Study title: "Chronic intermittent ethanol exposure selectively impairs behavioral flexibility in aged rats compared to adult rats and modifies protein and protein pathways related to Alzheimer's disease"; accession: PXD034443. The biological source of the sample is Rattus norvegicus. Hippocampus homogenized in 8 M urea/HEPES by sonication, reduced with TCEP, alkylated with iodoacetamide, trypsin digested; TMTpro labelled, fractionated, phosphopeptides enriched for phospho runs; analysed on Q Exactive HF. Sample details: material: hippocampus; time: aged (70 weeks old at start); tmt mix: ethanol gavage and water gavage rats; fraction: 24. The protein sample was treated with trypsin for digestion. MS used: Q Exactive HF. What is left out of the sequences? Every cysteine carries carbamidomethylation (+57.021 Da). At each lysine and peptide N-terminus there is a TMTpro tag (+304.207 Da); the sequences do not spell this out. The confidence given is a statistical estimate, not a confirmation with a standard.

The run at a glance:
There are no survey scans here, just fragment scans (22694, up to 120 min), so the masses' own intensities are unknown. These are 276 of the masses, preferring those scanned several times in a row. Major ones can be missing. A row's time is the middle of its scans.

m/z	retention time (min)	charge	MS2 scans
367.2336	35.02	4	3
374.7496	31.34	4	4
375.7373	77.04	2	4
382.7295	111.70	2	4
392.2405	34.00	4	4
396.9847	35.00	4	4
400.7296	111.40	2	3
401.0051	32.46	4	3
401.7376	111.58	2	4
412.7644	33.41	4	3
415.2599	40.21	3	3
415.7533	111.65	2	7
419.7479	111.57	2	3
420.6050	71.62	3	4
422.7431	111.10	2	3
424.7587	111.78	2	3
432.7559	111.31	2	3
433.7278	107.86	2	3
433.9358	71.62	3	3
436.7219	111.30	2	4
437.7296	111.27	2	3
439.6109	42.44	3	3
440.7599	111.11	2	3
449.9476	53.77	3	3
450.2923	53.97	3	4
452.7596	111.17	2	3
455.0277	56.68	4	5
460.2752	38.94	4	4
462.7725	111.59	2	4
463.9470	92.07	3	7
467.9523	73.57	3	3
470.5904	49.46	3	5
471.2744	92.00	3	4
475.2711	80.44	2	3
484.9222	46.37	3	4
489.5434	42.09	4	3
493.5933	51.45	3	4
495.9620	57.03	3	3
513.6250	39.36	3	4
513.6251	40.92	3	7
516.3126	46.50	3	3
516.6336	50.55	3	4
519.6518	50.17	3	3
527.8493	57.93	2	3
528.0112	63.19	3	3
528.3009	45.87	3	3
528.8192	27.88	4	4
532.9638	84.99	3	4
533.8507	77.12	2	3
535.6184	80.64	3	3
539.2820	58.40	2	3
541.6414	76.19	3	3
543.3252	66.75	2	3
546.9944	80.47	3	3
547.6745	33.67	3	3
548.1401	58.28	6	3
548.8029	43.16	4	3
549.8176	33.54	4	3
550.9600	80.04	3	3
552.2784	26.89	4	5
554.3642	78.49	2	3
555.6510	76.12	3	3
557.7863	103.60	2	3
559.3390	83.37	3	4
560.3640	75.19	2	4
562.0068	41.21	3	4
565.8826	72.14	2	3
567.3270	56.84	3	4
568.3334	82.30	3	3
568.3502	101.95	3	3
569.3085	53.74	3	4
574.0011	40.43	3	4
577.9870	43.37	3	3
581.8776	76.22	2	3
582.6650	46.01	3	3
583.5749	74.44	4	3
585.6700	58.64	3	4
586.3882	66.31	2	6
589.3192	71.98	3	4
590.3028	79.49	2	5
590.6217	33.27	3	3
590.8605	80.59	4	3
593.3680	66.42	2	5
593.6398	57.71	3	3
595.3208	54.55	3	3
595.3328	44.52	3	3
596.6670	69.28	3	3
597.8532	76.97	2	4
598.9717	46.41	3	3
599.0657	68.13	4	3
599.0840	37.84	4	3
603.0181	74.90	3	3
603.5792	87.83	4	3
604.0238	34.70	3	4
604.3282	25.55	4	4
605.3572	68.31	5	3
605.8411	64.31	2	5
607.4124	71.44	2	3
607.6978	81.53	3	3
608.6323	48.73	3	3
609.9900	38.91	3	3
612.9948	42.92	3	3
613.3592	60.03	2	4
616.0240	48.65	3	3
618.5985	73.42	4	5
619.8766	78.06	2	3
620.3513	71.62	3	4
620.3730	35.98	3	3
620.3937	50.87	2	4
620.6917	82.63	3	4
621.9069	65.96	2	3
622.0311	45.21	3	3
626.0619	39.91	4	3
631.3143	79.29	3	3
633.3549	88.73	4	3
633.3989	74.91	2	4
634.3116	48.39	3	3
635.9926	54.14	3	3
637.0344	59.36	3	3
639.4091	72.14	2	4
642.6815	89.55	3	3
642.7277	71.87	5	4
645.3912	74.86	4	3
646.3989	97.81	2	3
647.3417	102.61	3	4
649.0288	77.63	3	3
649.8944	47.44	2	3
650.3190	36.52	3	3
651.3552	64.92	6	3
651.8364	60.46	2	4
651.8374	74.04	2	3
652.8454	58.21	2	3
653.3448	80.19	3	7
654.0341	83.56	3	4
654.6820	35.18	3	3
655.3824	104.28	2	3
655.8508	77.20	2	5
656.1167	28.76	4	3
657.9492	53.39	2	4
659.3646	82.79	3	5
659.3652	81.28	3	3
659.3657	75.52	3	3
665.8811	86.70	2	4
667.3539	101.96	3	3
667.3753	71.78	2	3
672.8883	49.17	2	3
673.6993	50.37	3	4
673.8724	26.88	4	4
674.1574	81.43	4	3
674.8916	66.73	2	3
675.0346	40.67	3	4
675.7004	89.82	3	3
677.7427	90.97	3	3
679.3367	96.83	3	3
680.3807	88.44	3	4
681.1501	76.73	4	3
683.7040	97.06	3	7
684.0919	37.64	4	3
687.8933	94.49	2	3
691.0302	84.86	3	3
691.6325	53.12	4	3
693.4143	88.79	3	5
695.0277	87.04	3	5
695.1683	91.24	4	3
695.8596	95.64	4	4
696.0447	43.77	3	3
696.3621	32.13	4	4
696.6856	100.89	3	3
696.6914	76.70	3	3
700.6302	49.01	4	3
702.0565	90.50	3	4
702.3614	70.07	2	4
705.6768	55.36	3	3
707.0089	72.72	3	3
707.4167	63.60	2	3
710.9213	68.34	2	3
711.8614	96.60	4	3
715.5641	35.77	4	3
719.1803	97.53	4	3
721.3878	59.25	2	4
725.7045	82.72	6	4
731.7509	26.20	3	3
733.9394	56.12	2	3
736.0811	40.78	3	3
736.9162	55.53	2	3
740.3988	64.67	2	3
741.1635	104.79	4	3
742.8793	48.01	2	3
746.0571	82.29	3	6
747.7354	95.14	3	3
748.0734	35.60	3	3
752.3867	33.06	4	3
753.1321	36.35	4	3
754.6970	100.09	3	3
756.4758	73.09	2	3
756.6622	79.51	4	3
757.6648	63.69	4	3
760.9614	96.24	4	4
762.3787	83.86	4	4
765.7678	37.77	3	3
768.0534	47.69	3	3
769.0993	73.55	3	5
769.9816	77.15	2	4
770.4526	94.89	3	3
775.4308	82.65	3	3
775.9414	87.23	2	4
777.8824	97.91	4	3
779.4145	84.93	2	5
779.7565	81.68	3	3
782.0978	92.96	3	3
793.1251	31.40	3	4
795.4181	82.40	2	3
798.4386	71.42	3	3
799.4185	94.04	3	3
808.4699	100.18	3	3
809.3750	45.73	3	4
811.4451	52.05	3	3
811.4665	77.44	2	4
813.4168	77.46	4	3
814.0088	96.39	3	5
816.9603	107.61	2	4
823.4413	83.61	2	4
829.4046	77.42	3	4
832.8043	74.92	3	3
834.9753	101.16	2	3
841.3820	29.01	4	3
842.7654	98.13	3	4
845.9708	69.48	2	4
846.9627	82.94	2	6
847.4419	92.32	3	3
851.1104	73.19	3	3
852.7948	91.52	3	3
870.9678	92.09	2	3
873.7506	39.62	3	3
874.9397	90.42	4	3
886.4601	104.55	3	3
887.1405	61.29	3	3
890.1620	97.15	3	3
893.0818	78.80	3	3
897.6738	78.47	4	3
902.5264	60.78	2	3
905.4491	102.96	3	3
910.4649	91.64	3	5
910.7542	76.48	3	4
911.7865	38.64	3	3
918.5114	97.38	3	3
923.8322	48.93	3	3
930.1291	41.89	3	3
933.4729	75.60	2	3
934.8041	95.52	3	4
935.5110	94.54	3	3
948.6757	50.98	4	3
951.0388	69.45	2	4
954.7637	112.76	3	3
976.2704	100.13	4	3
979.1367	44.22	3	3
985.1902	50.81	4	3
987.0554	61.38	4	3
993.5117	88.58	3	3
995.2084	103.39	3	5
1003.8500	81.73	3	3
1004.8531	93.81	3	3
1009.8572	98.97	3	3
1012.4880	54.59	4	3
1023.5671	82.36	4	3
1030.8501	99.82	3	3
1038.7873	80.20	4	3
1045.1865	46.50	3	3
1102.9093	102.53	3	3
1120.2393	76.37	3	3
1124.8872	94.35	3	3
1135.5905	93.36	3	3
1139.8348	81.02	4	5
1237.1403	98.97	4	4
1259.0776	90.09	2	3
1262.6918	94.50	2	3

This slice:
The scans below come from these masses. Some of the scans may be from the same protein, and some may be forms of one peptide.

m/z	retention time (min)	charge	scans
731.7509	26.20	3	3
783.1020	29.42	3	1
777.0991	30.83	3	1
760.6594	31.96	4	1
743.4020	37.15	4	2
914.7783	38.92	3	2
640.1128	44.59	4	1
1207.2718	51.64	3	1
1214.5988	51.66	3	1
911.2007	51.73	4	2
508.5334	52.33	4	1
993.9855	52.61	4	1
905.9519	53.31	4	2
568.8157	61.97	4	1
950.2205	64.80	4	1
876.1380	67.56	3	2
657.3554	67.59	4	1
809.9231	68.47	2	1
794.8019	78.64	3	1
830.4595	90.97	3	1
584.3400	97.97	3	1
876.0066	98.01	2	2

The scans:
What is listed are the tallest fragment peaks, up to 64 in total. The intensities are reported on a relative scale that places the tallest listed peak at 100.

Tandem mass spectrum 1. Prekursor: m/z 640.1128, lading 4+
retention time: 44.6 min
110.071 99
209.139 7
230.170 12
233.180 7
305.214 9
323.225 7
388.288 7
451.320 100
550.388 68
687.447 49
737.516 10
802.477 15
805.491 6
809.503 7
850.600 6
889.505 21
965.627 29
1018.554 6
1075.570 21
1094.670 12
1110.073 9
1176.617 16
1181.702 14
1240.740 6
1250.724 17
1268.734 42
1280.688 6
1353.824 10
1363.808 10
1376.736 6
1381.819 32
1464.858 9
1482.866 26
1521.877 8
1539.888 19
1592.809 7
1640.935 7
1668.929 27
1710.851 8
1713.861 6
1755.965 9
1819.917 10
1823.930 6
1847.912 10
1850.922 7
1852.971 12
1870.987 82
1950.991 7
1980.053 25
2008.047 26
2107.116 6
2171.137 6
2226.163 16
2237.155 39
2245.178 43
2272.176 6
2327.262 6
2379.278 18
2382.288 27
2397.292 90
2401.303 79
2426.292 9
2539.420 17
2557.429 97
Fragment annotation: y1 +K at 451.320; y2 +V at 550.388; y3 +H at 687.447; y4 +D at 802.477; y5 +S at 889.505; y6 +E at 1018.554; y7 +G at 1075.570; y8 +T at 1176.617; y10 +SL at 1376.736; y12 +ES at 1592.809; b1 +K at 737.516; b2 +I at 850.600; b3 +D at 965.627; b4 +E at 1094.670; b5 +S at 1181.702; b6 +S at 1268.734; b7 +L at 1381.819; b8 +T at 1482.866; b9 +G at 1539.888; b10 +E at 1668.929; b11 +S at 1755.965; b12 +D at 1870.987; b13 +H at 2008.047; b14 +V at 2107.116; b6-H2O at 1250.724; b7-H2O at 1363.808; b8-H2O at 1464.858; b9-H2O at 1521.877; b12-H2O at 1852.971; a6 at 1240.740; a7 at 1353.824; a10 at 1640.935; a13 at 1980.053; precursor at 2557.429; imm(H) at 110.071; cleaved tag at 305.214
Proposed sequence: KIDESSLTGESDHVK
Est. probability: 0.99

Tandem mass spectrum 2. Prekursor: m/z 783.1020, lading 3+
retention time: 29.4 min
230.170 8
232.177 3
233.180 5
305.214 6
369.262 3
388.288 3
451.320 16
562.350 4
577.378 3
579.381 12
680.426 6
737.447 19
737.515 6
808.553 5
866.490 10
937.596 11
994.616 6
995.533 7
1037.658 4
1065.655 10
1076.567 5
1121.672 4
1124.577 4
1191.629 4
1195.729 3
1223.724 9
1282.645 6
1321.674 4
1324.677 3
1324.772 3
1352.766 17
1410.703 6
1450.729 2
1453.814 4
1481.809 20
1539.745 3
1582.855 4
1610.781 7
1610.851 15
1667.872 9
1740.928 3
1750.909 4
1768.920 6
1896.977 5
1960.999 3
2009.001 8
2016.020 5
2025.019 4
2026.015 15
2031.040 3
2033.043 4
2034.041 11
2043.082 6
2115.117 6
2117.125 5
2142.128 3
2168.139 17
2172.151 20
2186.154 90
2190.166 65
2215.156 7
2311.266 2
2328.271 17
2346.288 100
Fragment annotation: y1 +K at 451.320; y2 +Q at 579.381; y3 +T at 680.426; y4 +G at 737.447; y5 +E at 866.490; y6 +E at 995.533; y7 +E at 1124.577; y9 +GT at 1282.645; y11 +GA at 1410.703; y12 +E at 1539.745; y13 +A at 1610.781; b1 +K at 737.515; b1²⁺ at 369.262; b2 +A at 808.553; b3 +E at 937.596; b4 +G at 994.616; b5 +A at 1065.655; b7 +GT at 1223.724; b8 +E at 1352.766; b9 +E at 1481.809; b10 +E at 1610.851; b11 +G at 1667.872; b12 +T at 1768.920; b13 +Q at 1896.977; y2-NH3 at 562.350; b12-H2O at 1750.909; a5 at 1037.658; a7 at 1195.729; a8 at 1324.772; a9 at 1453.814; a10 at 1582.855; a12 at 1740.928; cleaved tag at 305.214
Proposed sequence: KAEGAGTEEEGTQK
Est. probability: 0.99

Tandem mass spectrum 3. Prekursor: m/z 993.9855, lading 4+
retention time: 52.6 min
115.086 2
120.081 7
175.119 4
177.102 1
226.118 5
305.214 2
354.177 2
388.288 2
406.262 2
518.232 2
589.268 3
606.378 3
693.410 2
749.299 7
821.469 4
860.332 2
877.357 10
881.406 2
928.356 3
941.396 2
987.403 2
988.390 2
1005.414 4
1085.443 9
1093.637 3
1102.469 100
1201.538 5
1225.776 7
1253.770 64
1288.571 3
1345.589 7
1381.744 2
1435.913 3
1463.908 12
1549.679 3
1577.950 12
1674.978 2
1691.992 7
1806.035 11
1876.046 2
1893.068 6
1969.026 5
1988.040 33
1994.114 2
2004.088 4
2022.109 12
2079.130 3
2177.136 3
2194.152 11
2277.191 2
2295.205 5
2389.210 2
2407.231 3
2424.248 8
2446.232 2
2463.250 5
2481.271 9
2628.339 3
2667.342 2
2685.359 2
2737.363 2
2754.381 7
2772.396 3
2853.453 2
Fragment annotation: y1 +R at 175.119; y4 +NND at 518.232; y5 +A at 589.268; y6 +C at 749.299; y7 +Q at 877.357; y8 +Q at 1005.414; y9 +P at 1102.469; y10 +V at 1201.538; y11 +S at 1288.571; y12 +G at 1345.589; y14 +GF at 1549.679; b1 +T at 406.262; b3 +SL at 606.378; b4 +S at 693.410; b5 +Q at 821.469; b6 +K at 1253.770; b8 +PL at 1463.908; b9 +N at 1577.950; b10 +N at 1691.992; b11 +N at 1806.035; b12 +S at 1893.068; b13 +E at 2022.109; b14 +G at 2079.130; b15 +D at 2194.152; b16 +T at 2295.205; b17 +E at 2424.248; b18 +G at 2481.271; b19 +F at 2628.339; b20 +G at 2685.359; b21 +S at 2772.396; y7-NH3 at 860.332; y8-H2O at 987.403; y8-NH3 at 988.390; y9-NH3 at 1085.443; b10-NH3 at 1674.978; b12-NH3 at 1876.046; b13-H2O at 2004.088; b15-NH3 at 2177.136; b16-H2O at 2277.191; b17-NH3 at 2407.231; b18-H2O at 2463.250; b20-H2O at 2667.342; b21-H2O at 2754.381; b22-H2O at 2853.453; a6 at 1225.776; a8 at 1435.913; a13 at 1994.114; internal PQ at 226.118; internal PQQ at 354.177; imm(F) at 120.081; cleaved tag at 305.214
Proposed sequence: TSLSQKPLNNNSEGDTEGFGSVPQQCANNDR
Est. probability: 0.99

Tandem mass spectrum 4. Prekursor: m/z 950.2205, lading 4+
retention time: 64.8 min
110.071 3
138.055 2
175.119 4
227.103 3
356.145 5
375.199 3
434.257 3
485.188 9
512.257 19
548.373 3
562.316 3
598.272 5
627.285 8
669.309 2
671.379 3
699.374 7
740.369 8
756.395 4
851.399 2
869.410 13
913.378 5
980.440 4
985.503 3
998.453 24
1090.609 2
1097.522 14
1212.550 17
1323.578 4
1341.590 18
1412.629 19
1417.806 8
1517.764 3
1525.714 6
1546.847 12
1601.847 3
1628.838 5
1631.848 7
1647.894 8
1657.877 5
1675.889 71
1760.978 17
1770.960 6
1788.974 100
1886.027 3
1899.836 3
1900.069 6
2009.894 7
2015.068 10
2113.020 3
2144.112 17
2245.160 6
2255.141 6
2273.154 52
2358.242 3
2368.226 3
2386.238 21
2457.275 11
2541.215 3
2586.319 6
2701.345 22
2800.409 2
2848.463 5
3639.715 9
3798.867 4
Fragment annotation: y1 +R at 175.119; y3 +AE at 375.199; y4 +H at 512.257; y5 +D at 627.285; y6 +I at 740.369; y7 +E at 869.410; y8 +E at 998.453; y9 +V at 1097.522; y10 +D at 1212.550; y11 +E at 1341.590; y12 +A at 1412.629; y13 +L at 1525.714; y17 at 2009.894; b1 +E at 434.257; b3 +AG at 562.316; b4 +H at 699.374; b5 +G at 756.395; b7 +TQ at 985.503; b8 +K at 1417.806; b9 +E at 1546.847; b10 +E at 1675.889; b11 +I at 1788.974; b12 +P at 1886.027; b13 +E at 2015.068; b14 +E at 2144.112; b15 +E at 2273.154; b16 +L at 2386.238; b17 +A at 2457.275; b18 +E at 2586.319; b19 +D at 2701.345; b20 +V at 2800.409; y7-H2O at 851.399; y8-H2O at 980.440; y11-H2O at 1323.578; b10-H2O at 1657.877; b11-H2O at 1770.960; b15-H2O at 2255.141; b16-H2O at 2368.226; a4 at 671.379; a10 at 1647.894; a11 at 1760.978; a15 at 2245.160; a16 at 2358.242; internal PE at 227.103; internal PEE at 356.145; internal PEEE at 485.188; internal PEEEL at 598.272; internal PEEELA at 669.309; imm(H) at 110.071
Proposed sequence: EAGHGTQKEEIPEEELAEDVEEIDHAER
Est. probability: 0.99

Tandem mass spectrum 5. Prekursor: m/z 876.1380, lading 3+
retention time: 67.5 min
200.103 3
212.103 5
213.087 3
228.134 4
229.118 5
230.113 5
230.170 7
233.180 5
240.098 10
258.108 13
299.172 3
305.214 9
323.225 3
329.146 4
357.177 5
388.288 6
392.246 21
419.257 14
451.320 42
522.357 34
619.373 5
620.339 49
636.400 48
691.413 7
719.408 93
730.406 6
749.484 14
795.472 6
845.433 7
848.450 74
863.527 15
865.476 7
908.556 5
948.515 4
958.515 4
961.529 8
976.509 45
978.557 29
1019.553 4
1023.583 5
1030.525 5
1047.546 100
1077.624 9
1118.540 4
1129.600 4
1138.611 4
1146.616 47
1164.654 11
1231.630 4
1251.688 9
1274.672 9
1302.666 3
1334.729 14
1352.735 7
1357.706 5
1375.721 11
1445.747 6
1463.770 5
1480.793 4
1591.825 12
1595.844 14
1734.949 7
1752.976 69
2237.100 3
Fragment annotation: y1 +K at 451.320; y2 +A at 522.357; y3 +N at 636.400; y4 +L at 749.484; y5 +N at 863.527; y6 +D at 978.557; y7 +V at 1077.624; y8 +S at 1164.654; y9 +S at 1251.688; y10 +T at 1352.735; y11 +Q at 1480.793; b1 +S at 392.246; b3 +PM at 620.339; b4 +V at 719.408; b5 +E at 848.450; b6 +Q at 976.509; b7 +A at 1047.546; b8 +V at 1146.616; b9 +Q at 1274.672; b10 +T at 1375.721; y3-NH3 at 619.373; y6-NH3 at 961.529; y10-H2O at 1334.729; y11-NH3 at 1463.770; b7-NH3 at 1030.525; b10-H2O at 1357.706; a4 at 691.413; a6 at 948.515; a7 at 1019.553; internal QA at 200.103; internal QT-H2O at 212.103; internal VQ at 228.134; internal VE at 229.118; internal QT at 230.113; internal EQ-H2O at 240.098; internal EQ at 258.108; internal QAV at 299.172; internal EQA at 329.146; internal VEQ at 357.177; cleaved tag at 305.214
Proposed sequence: SPMVEQAVQTSSVDNLNAK
Est. probability: 0.99

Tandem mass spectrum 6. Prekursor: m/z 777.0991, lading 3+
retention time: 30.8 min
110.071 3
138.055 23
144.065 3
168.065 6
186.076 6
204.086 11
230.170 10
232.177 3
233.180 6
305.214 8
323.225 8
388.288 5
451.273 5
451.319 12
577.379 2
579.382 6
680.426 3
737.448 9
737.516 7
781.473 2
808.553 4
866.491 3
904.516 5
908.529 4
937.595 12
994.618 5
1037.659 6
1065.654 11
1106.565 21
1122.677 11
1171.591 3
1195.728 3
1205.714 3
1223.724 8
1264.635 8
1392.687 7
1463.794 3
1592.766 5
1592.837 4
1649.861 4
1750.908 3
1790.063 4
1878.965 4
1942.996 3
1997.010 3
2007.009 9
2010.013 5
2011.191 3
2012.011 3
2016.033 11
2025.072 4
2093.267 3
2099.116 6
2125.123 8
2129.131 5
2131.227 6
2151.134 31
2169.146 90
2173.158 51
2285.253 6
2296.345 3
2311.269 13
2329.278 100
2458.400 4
Fragment annotation: y1 +K at 451.319; y2 +Q at 579.382; y3 +T at 680.426; y4 +G at 737.448; y5 +E at 866.491; y7 +E[Dehydrated]E at 1106.565; y9 +GT at 1264.635; y11 +GA at 1392.687; y13 +AE at 1592.766; b1 +K at 737.516; b2 +A at 808.553; b3 +E at 937.595; b4 +G at 994.618; b5 +A at 1065.654; b6 +G at 1122.677; b7 +T at 1223.724; b9 +E[Dehydrated]E at 1463.794; b10 +E at 1592.837; b11 +G at 1649.861; b12 +T at 1750.908; b13 +Q at 1878.965; b7-H2O at 1205.714; a5 at 1037.659; a7 at 1195.728; precursor at 2329.278; cleaved tag at 305.214
Proposed sequence: KAEGAGTE[Dehydrated]EEGTQK
Est. probability: 0.45
Other candidates: KAEGAGTEE[Dehydrated]EGTQK (0.40)
The site of the modification is ambiguous.

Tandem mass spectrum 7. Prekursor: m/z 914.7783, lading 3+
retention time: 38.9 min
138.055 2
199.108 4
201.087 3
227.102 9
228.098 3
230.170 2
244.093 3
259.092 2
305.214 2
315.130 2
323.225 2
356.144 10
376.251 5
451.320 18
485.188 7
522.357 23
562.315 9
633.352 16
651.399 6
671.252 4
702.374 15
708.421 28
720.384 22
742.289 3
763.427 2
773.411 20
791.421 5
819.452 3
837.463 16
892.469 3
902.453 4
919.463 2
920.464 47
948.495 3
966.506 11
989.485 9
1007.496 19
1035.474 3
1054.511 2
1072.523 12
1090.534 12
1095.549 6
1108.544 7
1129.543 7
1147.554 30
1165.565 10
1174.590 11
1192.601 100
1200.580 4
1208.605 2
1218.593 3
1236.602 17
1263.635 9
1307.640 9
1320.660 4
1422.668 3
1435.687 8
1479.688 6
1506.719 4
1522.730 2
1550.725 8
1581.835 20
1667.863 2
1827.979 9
Fragment annotation: y1 +K at 451.320; y2 +A at 522.357; y3 +E at 651.399; y4 +G at 708.421; y5 +E at 837.463; y6 +E at 966.506; y7 +Q[Deamidated] at 1095.549; y8 +P at 1192.601; y9 +A at 1263.635; y10 +G at 1320.660; y11 +D at 1435.687; y12 +A at 1506.719; b1 +A at 376.251; b3 +GE at 562.315; b4 +A at 633.352; b5 +S at 720.384; b6 +A at 791.421; b7 +E at 920.464; b8 +S at 1007.496; b9 +T at 1108.544; b10 +G at 1165.565; b11 +A at 1236.602; b12 +A at 1307.640; b13 +D at 1422.668; b14 +G at 1479.688; b15 +A at 1550.725; y5-H2O at 819.452; y6-H2O at 948.495; y8-H2O at 1174.590; b5-H2O at 702.374; b6-H2O at 773.411; b7-H2O at 902.453; b8-H2O at 989.485; b9-H2O at 1090.534; b10-H2O at 1147.554; b11-H2O at 1218.593; a6 at 763.427; a7 at 892.469; a11 at 1208.605; a15 at 1522.730; internal PQ[Deamidated]-CO at 199.108; internal EA at 201.087; internal PQ[Deamidated] at 227.102; internal ADG at 244.093; internal Q[Deamidated]E at 259.092; internal GAAD at 315.130; internal PQ[Deamidated]E at 356.144; internal PQ[Deamidated]EE at 485.188; internal PQ[Deamidated]EEGE at 671.252; cleaved tag at 305.214
Proposed sequence: AGEASAESTGAADGAPQ[Deamidated]EEGEAK
Est. probability: 0.99

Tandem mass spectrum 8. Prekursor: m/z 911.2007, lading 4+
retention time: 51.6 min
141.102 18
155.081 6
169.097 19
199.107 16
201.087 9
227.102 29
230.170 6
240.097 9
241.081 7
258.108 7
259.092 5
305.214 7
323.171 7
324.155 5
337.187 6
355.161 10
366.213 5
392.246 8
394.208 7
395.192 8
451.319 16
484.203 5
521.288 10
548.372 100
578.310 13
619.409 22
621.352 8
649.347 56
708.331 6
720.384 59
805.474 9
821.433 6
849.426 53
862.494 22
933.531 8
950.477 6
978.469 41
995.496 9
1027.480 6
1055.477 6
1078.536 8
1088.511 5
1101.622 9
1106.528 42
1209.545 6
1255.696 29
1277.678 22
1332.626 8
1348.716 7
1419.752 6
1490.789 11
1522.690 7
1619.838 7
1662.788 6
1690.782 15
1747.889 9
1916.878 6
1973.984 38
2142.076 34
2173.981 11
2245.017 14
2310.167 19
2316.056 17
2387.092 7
Fragment annotation: y1 +K at 451.319; y2 +P at 548.372; y3 +A at 619.409; y5 +GE at 805.474; y6 +G at 862.494; y7 +A at 933.531; y9 +PA at 1101.622; y11 +PG at 1255.696; y15 at 1619.838; y16 +Q at 1747.889; y18 +PE at 1973.984; y20 +PA at 2142.076; y22 +PA at 2310.167; b1 +S at 392.246; b2 +E at 521.288; b3 +G at 578.310; b4 +A at 649.347; b5 +A at 720.384; b6 +E at 849.426; b7 +E at 978.469; b8 +Q at 1106.528; b10 +PE at 1332.626; b18 at 2173.981; b19 +A at 2245.017; b20 +A at 2316.056; b21 +A at 2387.092; y4-NH3²⁺ at 366.213; b8-H2O at 1088.511; a4 at 621.352; a6 at 821.433; a7 at 950.477; a8 at 1078.536; internal PA-CO at 141.102; internal PG at 155.081; internal PA at 169.097; internal PE-CO at 199.107; internal AE at 201.087; internal PE at 227.102; internal EQ-H2O at 240.097; internal EE-H2O at 241.081; internal EQ at 258.108; internal EE at 259.092; internal APGP at 323.171; internal PEP at 324.155; internal PAPA at 337.187; internal EQP at 355.161; internal PGPAA at 394.208; internal PEPA at 395.192; internal EEQP at 484.203; cleaved tag at 305.214
Proposed sequence: SEGAAEEQPEPAPAPEQEAAAPGPAAGGEAPK + a sodium ion in place of a proton (+21.982 Da) (site open)
Est. probability: 0.90

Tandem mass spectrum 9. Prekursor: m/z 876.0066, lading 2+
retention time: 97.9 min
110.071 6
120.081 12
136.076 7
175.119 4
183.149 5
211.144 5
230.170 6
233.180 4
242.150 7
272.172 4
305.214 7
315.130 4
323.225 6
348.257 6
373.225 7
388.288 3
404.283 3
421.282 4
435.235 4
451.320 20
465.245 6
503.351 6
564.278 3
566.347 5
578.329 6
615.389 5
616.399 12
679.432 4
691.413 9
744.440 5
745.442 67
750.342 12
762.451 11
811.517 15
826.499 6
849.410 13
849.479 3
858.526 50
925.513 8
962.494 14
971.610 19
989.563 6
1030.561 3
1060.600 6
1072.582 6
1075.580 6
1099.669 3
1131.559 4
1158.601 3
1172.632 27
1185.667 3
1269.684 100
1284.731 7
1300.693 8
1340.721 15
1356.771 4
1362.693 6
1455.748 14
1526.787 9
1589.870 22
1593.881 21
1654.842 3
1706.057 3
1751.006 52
Fragment annotation: y1 +K at 451.320; y2 +D at 566.347; y3 +L at 679.432; y4 +F at 826.499; y5 +Y at 989.563; y6 +A at 1060.600; b1 +C at 465.245; b2 +L at 578.329; b3 +L at 691.413; b4 +A at 762.451; b5 +Y at 925.513; b6 +F at 1072.582; b7 +L at 1185.667; b8 +D at 1300.693; b4-H2O at 744.440; precursor at 1751.006; imm(F) at 120.081; imm(Y) at 136.076; cleaved tag at 305.214
Proposed sequence: CLLAYFLDK
Est. probability: 0.99
Looks chimeric with: TPIEILQADAPPIIVGEEYPR, charge 3, m/z 875.82; its peaks: y1 at 175.119; y2 at 272.172; y3 at 435.235; y4 at 564.278; b3 at 616.399; b4 at 745.442; y6 at 750.342; y7 at 849.410; b5 at 858.526; y8 at 962.494; b6 at 971.610; y9 at 1075.580; b7 at 1099.669; y10 at 1172.632; y11 at 1269.684; y12 at 1340.721; b10 at 1356.771; y13 at 1455.748; y14 at 1526.787; y15 at 1654.842

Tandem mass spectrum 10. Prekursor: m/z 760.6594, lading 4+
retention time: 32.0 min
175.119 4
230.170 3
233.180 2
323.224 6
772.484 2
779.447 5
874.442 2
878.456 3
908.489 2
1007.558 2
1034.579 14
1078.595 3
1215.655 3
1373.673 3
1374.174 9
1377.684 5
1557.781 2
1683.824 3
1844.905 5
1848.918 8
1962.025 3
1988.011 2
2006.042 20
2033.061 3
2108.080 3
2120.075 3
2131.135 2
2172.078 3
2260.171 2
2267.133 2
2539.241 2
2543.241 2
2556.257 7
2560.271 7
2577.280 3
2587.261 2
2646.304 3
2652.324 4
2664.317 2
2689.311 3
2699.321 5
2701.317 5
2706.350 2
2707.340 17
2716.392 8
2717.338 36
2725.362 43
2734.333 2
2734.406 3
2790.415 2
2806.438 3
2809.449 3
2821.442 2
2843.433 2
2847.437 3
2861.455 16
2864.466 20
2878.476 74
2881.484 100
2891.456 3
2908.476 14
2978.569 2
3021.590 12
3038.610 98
Fragment annotation: -
Proposed sequence: no confident match

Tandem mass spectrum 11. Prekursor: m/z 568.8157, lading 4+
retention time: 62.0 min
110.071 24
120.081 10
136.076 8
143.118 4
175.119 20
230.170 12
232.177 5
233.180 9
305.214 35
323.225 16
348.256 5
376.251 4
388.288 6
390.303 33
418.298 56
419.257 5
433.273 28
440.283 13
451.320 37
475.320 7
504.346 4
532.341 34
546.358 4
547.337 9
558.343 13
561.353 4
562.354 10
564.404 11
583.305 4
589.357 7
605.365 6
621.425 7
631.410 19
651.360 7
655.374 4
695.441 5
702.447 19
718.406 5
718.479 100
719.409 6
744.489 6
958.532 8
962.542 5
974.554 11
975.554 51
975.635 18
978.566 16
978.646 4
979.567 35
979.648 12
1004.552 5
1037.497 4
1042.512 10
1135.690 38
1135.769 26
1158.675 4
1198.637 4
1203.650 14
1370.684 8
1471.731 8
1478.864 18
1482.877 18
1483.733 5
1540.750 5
Fragment annotation: y1 +K at 451.320; y2 +L at 564.404; y9 at 1198.637; y11 +GD at 1370.684; y12 +T at 1471.731; b1 +Q at 433.273; b2 +V at 532.341; b3 +V at 631.410; b4 +A at 702.447; b12 at 1483.733; b13 +G at 1540.750; a2 at 504.346; cleaved tag at 305.214
Proposed sequence: QVVAVTGDGTNDGPALK and a sodium ion in place of a proton (+21.982 Da), position not fixed by the fragments
Est. probability: 0.90

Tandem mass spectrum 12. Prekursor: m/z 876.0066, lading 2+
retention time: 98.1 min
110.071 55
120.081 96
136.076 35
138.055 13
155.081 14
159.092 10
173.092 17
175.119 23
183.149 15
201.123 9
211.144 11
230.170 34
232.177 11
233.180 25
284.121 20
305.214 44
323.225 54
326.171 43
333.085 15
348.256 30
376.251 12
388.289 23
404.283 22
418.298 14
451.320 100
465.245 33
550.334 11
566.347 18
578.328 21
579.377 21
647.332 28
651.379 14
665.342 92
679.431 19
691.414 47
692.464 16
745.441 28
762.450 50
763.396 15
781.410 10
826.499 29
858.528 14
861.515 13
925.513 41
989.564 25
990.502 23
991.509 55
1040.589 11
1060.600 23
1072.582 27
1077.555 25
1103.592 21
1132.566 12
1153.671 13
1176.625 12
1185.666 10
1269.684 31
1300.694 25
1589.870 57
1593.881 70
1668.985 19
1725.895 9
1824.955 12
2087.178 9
Same precursor as scan 9 and at about the same time. Shared peaks include scan 9's b7, b8, y1, y2, y3, y4, y5 and y6.
Fragment annotation: y1 +K at 451.320; y2 +D at 566.347; y3 +L at 679.431; y4 +F at 826.499; y5 +Y at 989.564; y6 +A at 1060.600; b1 +C at 465.245; b2 +L at 578.328; b3 +L at 691.414; b4 +A at 762.450; b5 +Y at 925.513; b6 +F at 1072.582; b7 +L at 1185.666; b8 +D at 1300.694; a2 at 550.334; imm(F) at 120.081; imm(Y) at 136.076; cleaved tag at 305.214
Proposed sequence: CLLAYFLDK
Est. probability: 0.99

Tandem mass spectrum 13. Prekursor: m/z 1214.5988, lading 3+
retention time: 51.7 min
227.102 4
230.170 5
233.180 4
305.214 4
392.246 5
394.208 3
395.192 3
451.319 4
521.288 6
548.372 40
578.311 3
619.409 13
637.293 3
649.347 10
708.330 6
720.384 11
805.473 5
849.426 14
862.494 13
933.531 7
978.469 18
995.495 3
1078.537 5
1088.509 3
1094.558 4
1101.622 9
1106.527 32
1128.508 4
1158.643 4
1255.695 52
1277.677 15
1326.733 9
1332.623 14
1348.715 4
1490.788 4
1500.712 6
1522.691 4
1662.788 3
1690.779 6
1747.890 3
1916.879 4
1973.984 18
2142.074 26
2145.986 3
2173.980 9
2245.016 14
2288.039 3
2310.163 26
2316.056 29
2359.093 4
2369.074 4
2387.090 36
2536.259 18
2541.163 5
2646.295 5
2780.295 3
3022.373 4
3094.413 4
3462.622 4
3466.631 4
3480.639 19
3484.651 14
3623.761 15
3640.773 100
Same neutral mass as scan 8, in a different charge state and at about the same time. The peaks in common include scan 8's y6, y7, y9, y11, y16, y18, y20 and y22.
Fragment annotation: y1 +K at 451.319; y2 +P at 548.372; y3 +A at 619.409; y5 +GE at 805.473; y6 +G at 862.494; y7 +A at 933.531; y9 +PA at 1101.622; y10 +G at 1158.643; y11 +P at 1255.695; y12 +A at 1326.733; y16 at 1747.890; y18 +PE at 1973.984; y20 +PA at 2142.074; y22 +PA at 2310.163; y24 +PE at 2536.259; b1 +S at 392.246; b2 +E at 521.288; b3 +G at 578.311; b4 +A at 649.347; b5 +A at 720.384; b6 +E at 849.426; b7 +E at 978.469; b8 +Q at 1106.527; b10 +PE at 1332.623; b12 +PA at 1500.712; b18 at 2173.980; b19 +A at 2245.016; b20 +A at 2316.056; b21 +A at 2387.090; b23 +PG at 2541.163; b26 +PAA at 2780.295; b30 at 3094.413; y25-H2O at 2646.295; b8-H2O at 1088.509; b21-H2O at 2369.074; a8 at 1078.537; a18 at 2145.986; a21 at 2359.093; internal PE at 227.102; internal PGPAA at 394.208; internal PEPA at 395.192; cleaved tag at 305.214
Proposed sequence: SEGAAEEQPEPAPAPEQEAAAPGPAAGGEAPK plus a sodium ion in place of a proton (+21.982 Da), site not determined
Est. probability: 0.90

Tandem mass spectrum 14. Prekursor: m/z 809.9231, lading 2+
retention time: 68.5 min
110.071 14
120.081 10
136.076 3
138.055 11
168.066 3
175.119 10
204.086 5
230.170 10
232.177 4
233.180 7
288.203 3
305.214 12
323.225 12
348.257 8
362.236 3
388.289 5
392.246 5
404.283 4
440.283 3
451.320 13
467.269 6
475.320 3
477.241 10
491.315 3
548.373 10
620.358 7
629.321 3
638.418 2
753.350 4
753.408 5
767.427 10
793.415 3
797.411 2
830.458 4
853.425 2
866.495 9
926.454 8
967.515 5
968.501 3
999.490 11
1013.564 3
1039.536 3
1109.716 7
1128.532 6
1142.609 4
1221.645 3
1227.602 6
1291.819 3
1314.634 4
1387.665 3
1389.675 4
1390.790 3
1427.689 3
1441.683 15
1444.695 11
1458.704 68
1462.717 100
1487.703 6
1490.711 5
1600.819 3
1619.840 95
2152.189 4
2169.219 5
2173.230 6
Fragment annotation: y1 +R at 175.119; y5 at 477.241; y7 +FE at 753.350; y9 +FV at 999.490; y10 +E at 1128.532; y11 +V at 1227.602; b1 +S at 392.246; b2 +V at 491.315; b3 +E at 620.358; b4 +F at 767.427; b5 +V at 866.495; b6 +F at 1013.564; b7 +E at 1142.609; imm(F) at 120.081; cleaved tag at 305.214
Proposed sequence: SVEFVFESGSAR
Est. probability: 0.99

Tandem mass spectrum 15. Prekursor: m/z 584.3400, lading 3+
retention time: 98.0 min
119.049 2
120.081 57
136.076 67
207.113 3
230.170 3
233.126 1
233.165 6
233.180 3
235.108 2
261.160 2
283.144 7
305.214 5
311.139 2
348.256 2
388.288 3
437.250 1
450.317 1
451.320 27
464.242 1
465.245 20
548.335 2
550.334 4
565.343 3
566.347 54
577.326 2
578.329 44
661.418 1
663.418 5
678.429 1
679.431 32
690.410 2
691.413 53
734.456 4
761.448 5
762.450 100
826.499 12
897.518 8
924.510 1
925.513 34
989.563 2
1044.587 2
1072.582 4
The same neutral mass as scan 9, at another charge and at about the same time. Shared peaks include scan 9's b4, b5, b6, y1, y2, y3, y4 and y5.
Fragment annotation: y1 +K at 451.320; y2 +D at 566.347; y3 +L at 679.431; y4 +F at 826.499; y5 +Y at 989.563; b1 +C at 465.245; b2 +L at 578.329; b3 +L at 691.413; b4 +A at 762.450; b5 +Y at 925.513; b6 +F at 1072.582; y2-H2O at 548.335; y3-H2O at 661.418; a1 at 437.250; a2 at 550.334; a3 at 663.418; a4 at 734.456; a5 at 897.518; a6 at 1044.587; internal AY-CO at 207.113; internal FL-CO at 233.165; internal AY at 235.108; internal FL at 261.160; internal YF-CO at 283.144; internal YF at 311.139; imm(F) at 120.081; imm(Y) at 136.076; cleaved tag at 305.214
Proposed sequence: CLLAYFLDK
Est. probability: 0.99

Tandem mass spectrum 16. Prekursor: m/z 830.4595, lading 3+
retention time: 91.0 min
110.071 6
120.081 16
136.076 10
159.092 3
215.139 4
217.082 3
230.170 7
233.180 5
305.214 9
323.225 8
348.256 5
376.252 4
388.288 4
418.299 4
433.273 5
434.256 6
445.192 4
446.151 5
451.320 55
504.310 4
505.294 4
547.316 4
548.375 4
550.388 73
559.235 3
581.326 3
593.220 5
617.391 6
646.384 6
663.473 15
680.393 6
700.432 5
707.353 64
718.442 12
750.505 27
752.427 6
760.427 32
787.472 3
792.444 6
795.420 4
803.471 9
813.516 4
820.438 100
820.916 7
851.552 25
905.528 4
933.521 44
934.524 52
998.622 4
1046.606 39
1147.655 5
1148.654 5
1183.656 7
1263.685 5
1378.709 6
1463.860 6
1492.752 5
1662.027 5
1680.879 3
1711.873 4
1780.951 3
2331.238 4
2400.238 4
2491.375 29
Fragment annotation: y1 +K at 451.320; y2 +V at 550.388; y3 +I at 663.473; y4 +S at 750.505; y5 +T at 851.552; y6 +F at 998.622; b1 +E at 434.256; b2 +A at 505.294; b4 +SD at 707.353; b5 +I at 820.438; b6 +I at 933.521; b7 +L at 1046.606; b8 +T at 1147.655; a5 at 792.444; a6 at 905.528; internal LT at 215.139; internal TD at 217.082; internal LTDD at 445.192; internal TDDN at 446.151; imm(F) at 120.081; cleaved tag at 305.214; b8 13C at 1148.654
Proposed sequence: EASDIILTDDNFTSIVK
Est. probability: 0.99

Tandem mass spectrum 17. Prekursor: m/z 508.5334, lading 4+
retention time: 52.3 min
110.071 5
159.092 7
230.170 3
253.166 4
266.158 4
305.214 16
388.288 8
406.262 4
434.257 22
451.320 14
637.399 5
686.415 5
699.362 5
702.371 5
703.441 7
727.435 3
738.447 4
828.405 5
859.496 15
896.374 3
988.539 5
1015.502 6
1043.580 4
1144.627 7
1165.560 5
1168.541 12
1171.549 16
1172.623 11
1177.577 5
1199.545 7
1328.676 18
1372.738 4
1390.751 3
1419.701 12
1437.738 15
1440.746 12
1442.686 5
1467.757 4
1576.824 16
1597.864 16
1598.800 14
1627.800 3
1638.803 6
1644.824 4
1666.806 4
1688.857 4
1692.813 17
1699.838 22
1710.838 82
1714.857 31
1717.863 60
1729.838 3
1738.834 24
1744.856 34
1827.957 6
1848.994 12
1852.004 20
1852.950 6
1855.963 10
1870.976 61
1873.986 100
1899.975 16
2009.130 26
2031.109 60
Fragment annotation: -
Proposed sequence: none found

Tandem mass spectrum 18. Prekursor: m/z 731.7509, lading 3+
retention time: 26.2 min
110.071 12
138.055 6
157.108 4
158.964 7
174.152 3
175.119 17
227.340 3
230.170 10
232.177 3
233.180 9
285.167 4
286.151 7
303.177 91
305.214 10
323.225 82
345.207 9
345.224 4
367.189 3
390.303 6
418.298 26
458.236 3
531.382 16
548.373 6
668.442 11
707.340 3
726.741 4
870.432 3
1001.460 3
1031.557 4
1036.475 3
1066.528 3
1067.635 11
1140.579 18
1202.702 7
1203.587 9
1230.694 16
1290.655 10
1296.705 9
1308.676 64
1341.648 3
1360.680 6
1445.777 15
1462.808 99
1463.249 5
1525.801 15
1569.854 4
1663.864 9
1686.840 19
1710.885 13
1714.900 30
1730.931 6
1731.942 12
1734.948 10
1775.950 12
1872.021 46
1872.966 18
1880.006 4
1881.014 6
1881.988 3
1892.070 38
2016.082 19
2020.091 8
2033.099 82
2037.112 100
Fragment annotation: -
Proposed sequence: not identified

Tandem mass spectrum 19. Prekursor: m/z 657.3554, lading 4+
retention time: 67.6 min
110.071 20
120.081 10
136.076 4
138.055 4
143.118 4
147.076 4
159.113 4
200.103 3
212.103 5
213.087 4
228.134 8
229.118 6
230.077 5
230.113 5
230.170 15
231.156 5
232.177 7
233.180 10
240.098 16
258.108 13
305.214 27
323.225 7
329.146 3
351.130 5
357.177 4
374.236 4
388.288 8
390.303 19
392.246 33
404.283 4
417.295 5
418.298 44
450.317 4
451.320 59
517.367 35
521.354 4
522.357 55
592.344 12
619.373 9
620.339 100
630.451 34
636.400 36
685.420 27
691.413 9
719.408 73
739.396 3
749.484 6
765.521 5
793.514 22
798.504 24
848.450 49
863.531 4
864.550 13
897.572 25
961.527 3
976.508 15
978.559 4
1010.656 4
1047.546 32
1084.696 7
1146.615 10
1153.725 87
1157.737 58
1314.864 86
The same neutral mass as scan 5, at another charge and at about the same time. Shared peaks include that scan's b7, b8, y1, y2, y3, y4, y5 and y6.
Fragment annotation: y1 +K at 451.320; y2 +A at 522.357; y3 +N at 636.400; y4 +L at 749.484; y5 +N at 863.531; y6 +D at 978.559; b1 +S at 392.246; b3 +PM at 620.339; b4 +V at 719.408; b5 +E at 848.450; b6 +Q at 976.508; b7 +A at 1047.546; b8 +V at 1146.615; y3-NH3 at 619.373; y6-NH3 at 961.527; a3 at 592.344; a4 at 691.413; internal QA at 200.103; internal QT-H2O at 212.103; internal VQ at 228.134; internal VE at 229.118; internal DN at 230.077; internal QT at 230.113; internal EQ-H2O at 240.098; internal EQ at 258.108; internal EQA at 329.146; internal VEQ at 357.177; cleaved tag at 305.214
Proposed sequence: SPMVEQAVQTSSVDNLNAK
Est. probability: 0.99

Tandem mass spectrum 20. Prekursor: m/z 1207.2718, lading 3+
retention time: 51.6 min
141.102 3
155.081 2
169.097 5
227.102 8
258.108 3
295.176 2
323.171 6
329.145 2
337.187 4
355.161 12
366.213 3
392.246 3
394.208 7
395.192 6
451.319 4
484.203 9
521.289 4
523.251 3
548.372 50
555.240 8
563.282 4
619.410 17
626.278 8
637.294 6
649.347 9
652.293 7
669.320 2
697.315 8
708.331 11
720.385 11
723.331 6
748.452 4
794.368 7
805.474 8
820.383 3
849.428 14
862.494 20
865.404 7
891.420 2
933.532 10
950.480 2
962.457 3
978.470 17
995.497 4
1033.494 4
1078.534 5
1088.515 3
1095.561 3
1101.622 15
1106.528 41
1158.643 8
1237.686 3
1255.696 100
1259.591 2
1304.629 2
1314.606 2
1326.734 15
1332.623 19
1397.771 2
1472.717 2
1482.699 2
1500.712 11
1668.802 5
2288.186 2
Relative to scan 8, this peptide measures about 21.98 Da lighter. The peaks in common include scan 8's y1, y2, y3, y5, y6, y7, y9 and y11. Shifted by that mass: scan 8's y22 to 2288.186.
Fragment annotation: y1 +K at 451.319; y2 +P at 548.372; y3 +A at 619.410; y4 +E at 748.452; y5 +G at 805.474; y6 +G at 862.494; y7 +A at 933.532; y9 +PA at 1101.622; y10 +G at 1158.643; y11 +P at 1255.696; y12 +A at 1326.734; y13 +A at 1397.771; y22 at 2288.186; b1 +S at 392.246; b2 +E at 521.289; b4 +GA at 649.347; b5 +A at 720.385; b6 +E at 849.428; b7 +E at 978.470; b8 +Q at 1106.528; b10 +PE at 1332.623; b12 +PA at 1500.712; b14 +PA at 1668.802; y4-NH3²⁺ at 366.213; y11-H2O at 1237.686; b8-H2O at 1088.515; b10-H2O at 1314.606; b12-H2O at 1482.699; a7 at 950.480; a8 at 1078.534; a10 at 1304.629; a12 at 1472.717; internal PA-CO at 141.102; internal PG at 155.081; internal PA at 169.097; internal PE at 227.102; internal EQ at 258.108; internal APGP at 323.171; internal QEA at 329.145; internal PAPA at 337.187; internal EQP at 355.161; internal PGPAA at 394.208; internal PEPA at 395.192; internal EEQP at 484.203; internal PAPEQ at 523.251; internal PEQEA at 555.240; internal PEPAPA at 563.282; internal PEQEAA at 626.278; internal PAPEQE at 652.293
Proposed sequence: SEGAAEEQPEPAPAPEQEAAAPGPAAGGEAPK
Est. probability: 0.99

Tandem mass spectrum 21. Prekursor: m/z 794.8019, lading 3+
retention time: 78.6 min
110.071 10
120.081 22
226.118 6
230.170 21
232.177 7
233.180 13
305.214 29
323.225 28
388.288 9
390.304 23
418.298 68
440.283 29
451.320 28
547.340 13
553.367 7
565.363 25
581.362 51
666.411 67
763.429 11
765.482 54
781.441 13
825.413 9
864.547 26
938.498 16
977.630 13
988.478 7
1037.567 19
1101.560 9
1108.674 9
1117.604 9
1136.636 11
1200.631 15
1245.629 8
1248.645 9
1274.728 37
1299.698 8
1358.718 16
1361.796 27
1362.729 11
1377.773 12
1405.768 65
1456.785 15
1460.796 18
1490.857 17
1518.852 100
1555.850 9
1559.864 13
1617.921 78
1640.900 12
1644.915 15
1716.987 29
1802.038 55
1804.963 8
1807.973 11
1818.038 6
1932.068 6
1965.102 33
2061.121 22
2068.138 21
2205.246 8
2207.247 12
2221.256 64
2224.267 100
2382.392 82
Fragment annotation: -
Proposed sequence: unassigned

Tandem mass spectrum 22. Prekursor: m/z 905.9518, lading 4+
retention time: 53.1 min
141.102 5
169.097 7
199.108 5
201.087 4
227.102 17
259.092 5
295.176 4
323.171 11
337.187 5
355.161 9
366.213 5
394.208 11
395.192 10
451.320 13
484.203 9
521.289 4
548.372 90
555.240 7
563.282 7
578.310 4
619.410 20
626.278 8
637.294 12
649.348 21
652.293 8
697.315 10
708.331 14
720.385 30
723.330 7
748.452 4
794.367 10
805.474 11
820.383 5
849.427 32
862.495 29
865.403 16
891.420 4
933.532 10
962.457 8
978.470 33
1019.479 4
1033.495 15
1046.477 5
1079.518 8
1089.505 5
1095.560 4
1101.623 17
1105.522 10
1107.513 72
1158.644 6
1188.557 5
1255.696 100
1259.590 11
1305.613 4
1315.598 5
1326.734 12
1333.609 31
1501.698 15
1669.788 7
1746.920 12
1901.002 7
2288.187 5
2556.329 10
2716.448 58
Against scan 20, this peptide measures about 0.98 Da heavier. Recurring here: that scan's y5, y6, y7, y9, y10, y11, y12 and y22. Moved by the same mass: that scan's b8 to 1107.513, b10 to 1333.609, b12 to 1501.698, b14 to 1669.788.
Fragment annotation: y1 +K at 451.320; y2 +P at 548.372; y3 +A at 619.410; y4 +E at 748.452; y5 +G at 805.474; y6 +G at 862.495; y7 +A at 933.532; y9 +PA at 1101.623; y10 +G at 1158.644; y11 +P at 1255.696; y12 +A at 1326.734; y22 at 2288.187; b2 +SE at 521.289; b3 +G at 578.310; b4 +A at 649.348; b5 +A at 720.385; b6 +E at 849.427; b7 +E at 978.470; b8 +Q[Deamidated] at 1107.513; b10 +PE at 1333.609; b12 +PA at 1501.698; b14 +PA at 1669.788; y4-NH3²⁺ at 366.213; b8-H2O at 1089.505; b10-H2O at 1315.598; a8 at 1079.518; a10 at 1305.613; internal PA-CO at 141.102; internal PA at 169.097; internal Q[Deamidated]P-CO at 199.108; internal AE at 201.087; internal Q[Deamidated]P at 227.102; internal EE at 259.092; internal APGP at 323.171; internal PAPA at 337.187; internal PEQ at 355.161; internal PGPAA at 394.208; internal PEPA at 395.192; internal PEQE at 484.203; internal PEQEA at 555.240; internal PEPAPA at 563.282; internal PEQEAA at 626.278; internal PAPEQE at 652.293
Proposed sequence: SEGAAEEQ[Deamidated]PEPAPAPEQEAAAPGPAAGGEAPK
Est. probability: 0.99

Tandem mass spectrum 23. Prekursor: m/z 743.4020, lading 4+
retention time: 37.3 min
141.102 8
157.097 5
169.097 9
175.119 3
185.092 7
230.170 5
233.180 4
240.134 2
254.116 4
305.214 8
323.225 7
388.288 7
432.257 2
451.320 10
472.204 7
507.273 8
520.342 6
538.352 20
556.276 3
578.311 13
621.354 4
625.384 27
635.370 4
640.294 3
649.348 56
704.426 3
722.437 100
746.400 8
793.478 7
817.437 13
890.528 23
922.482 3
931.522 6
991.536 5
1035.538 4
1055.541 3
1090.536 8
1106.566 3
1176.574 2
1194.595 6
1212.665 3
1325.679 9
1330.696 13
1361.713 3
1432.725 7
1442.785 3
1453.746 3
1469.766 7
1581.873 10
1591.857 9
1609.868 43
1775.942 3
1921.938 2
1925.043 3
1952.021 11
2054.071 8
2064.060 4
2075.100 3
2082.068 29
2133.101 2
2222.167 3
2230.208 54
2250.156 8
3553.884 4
Fragment annotation: y1 +K at 451.320; y2 +S at 538.352; y3 +S at 625.384; y4 +P at 722.437; y5 +A at 793.478; y6 +P at 890.528; y11 at 1361.713; b2 +SD at 507.273; b3 +A at 578.311; b4 +A at 649.348; b5 +P at 746.400; b6 +A at 817.437; b9 +ASD at 1090.536; b11 +SK at 1609.868; b15 at 1952.021; y2-H2O at 520.342; y4-H2O at 704.426; b11-H2O at 1591.857; b13-H2O at 1775.942; a4 at 621.354; a11 at 1581.873; internal AP-CO at 141.102; internal PS-CO at 157.097; internal AP at 169.097; internal PS at 185.092; internal AAP at 240.134; internal PSSAE at 472.204; internal DSK at 635.370; cleaved tag at 305.214
Proposed sequence: SDAAPAASDSKPSSAEPAPSSK
Est. probability: 0.99

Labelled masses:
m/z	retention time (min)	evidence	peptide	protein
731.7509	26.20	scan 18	not assigned	-
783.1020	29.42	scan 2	KAEGAGTEEEGTQK	Basp1
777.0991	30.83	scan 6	KAEGAGTE[Dehydrated]EEGTQK (site uncertain)	Basp1
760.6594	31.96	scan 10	not assigned	-
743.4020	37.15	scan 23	SDAAPAASDSKPSSAEPAPSSK	a variant or close relative of Basp1
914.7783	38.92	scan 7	AGEASAESTGAADGAPQ[Deamidated]EEGEAK	Basp1
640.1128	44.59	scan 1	KIDESSLTGESDHVK	Atp2b1 (or a close relative)
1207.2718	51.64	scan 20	SEGAAEEQPEPAPAPEQEAAAPGPAAGGEAPK	Basp1
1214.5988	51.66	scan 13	SEGAAEEQPEPAPAPEQEAAAPGPAAGGEAPK with a sodium ion in place of a proton (+21.982 Da) (unlocalised)	Basp1
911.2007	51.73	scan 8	SEGAAEEQPEPAPAPEQEAAAPGPAAGGEAPK + a sodium ion in place of a proton (+21.982 Da) (site open)	Basp1
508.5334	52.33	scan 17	not assigned	-
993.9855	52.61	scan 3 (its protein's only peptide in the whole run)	TSLSQKPLNNNSEGDTEGFGSVPQQCANNDR	Peak1 (rests on one peptide)
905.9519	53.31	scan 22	SEGAAEEQ[Deamidated]PEPAPAPEQEAAAPGPAAGGEAPK	Basp1
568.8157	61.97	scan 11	QVVAVTGDGTNDGPALK plus a sodium ion in place of a proton (+21.982 Da), site not determined	Atp2b1 (or a close relative)
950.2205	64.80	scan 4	EAGHGTQKEEIPEEELAEDVEEIDHAER	Atp2b1
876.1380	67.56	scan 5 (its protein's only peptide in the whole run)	SPMVEQAVQTSSVDNLNAK	Lsm14b (rests on one peptide)
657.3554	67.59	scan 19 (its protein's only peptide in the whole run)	SPMVEQAVQTSSVDNLNAK	Lsm14b (rests on one peptide)
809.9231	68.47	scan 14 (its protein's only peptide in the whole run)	SVEFVFESGSAR	Mogs (rests on one peptide)
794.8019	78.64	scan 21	not assigned	-
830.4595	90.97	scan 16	EASDIILTDDNFTSIVK	Atp2b1 (or a close relative)
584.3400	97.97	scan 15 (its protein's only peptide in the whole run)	CLLAYFLDK	Pfkfb2 (or a close relative) (rests on one peptide)
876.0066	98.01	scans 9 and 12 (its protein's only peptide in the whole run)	CLLAYFLDK	Pfkfb2 (or a close relative) (rests on one peptide)

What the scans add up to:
- Scans 1, 4, 11 and 16: 4 peptides of Plasma membrane calcium-transporting ATPase 1 (Atp2b1, P11505). These scans cover residues 237-251, 790-806, 824-840 and 1071-1098 of its 1220 residues. 3 of the peptides could also come from a close relative.
- Scans 2, 6, 7, 8, 13, 20, 22 and 23: 4 peptides of Brain acid soluble protein 1 (Basp1, Q05175) or of its close relatives.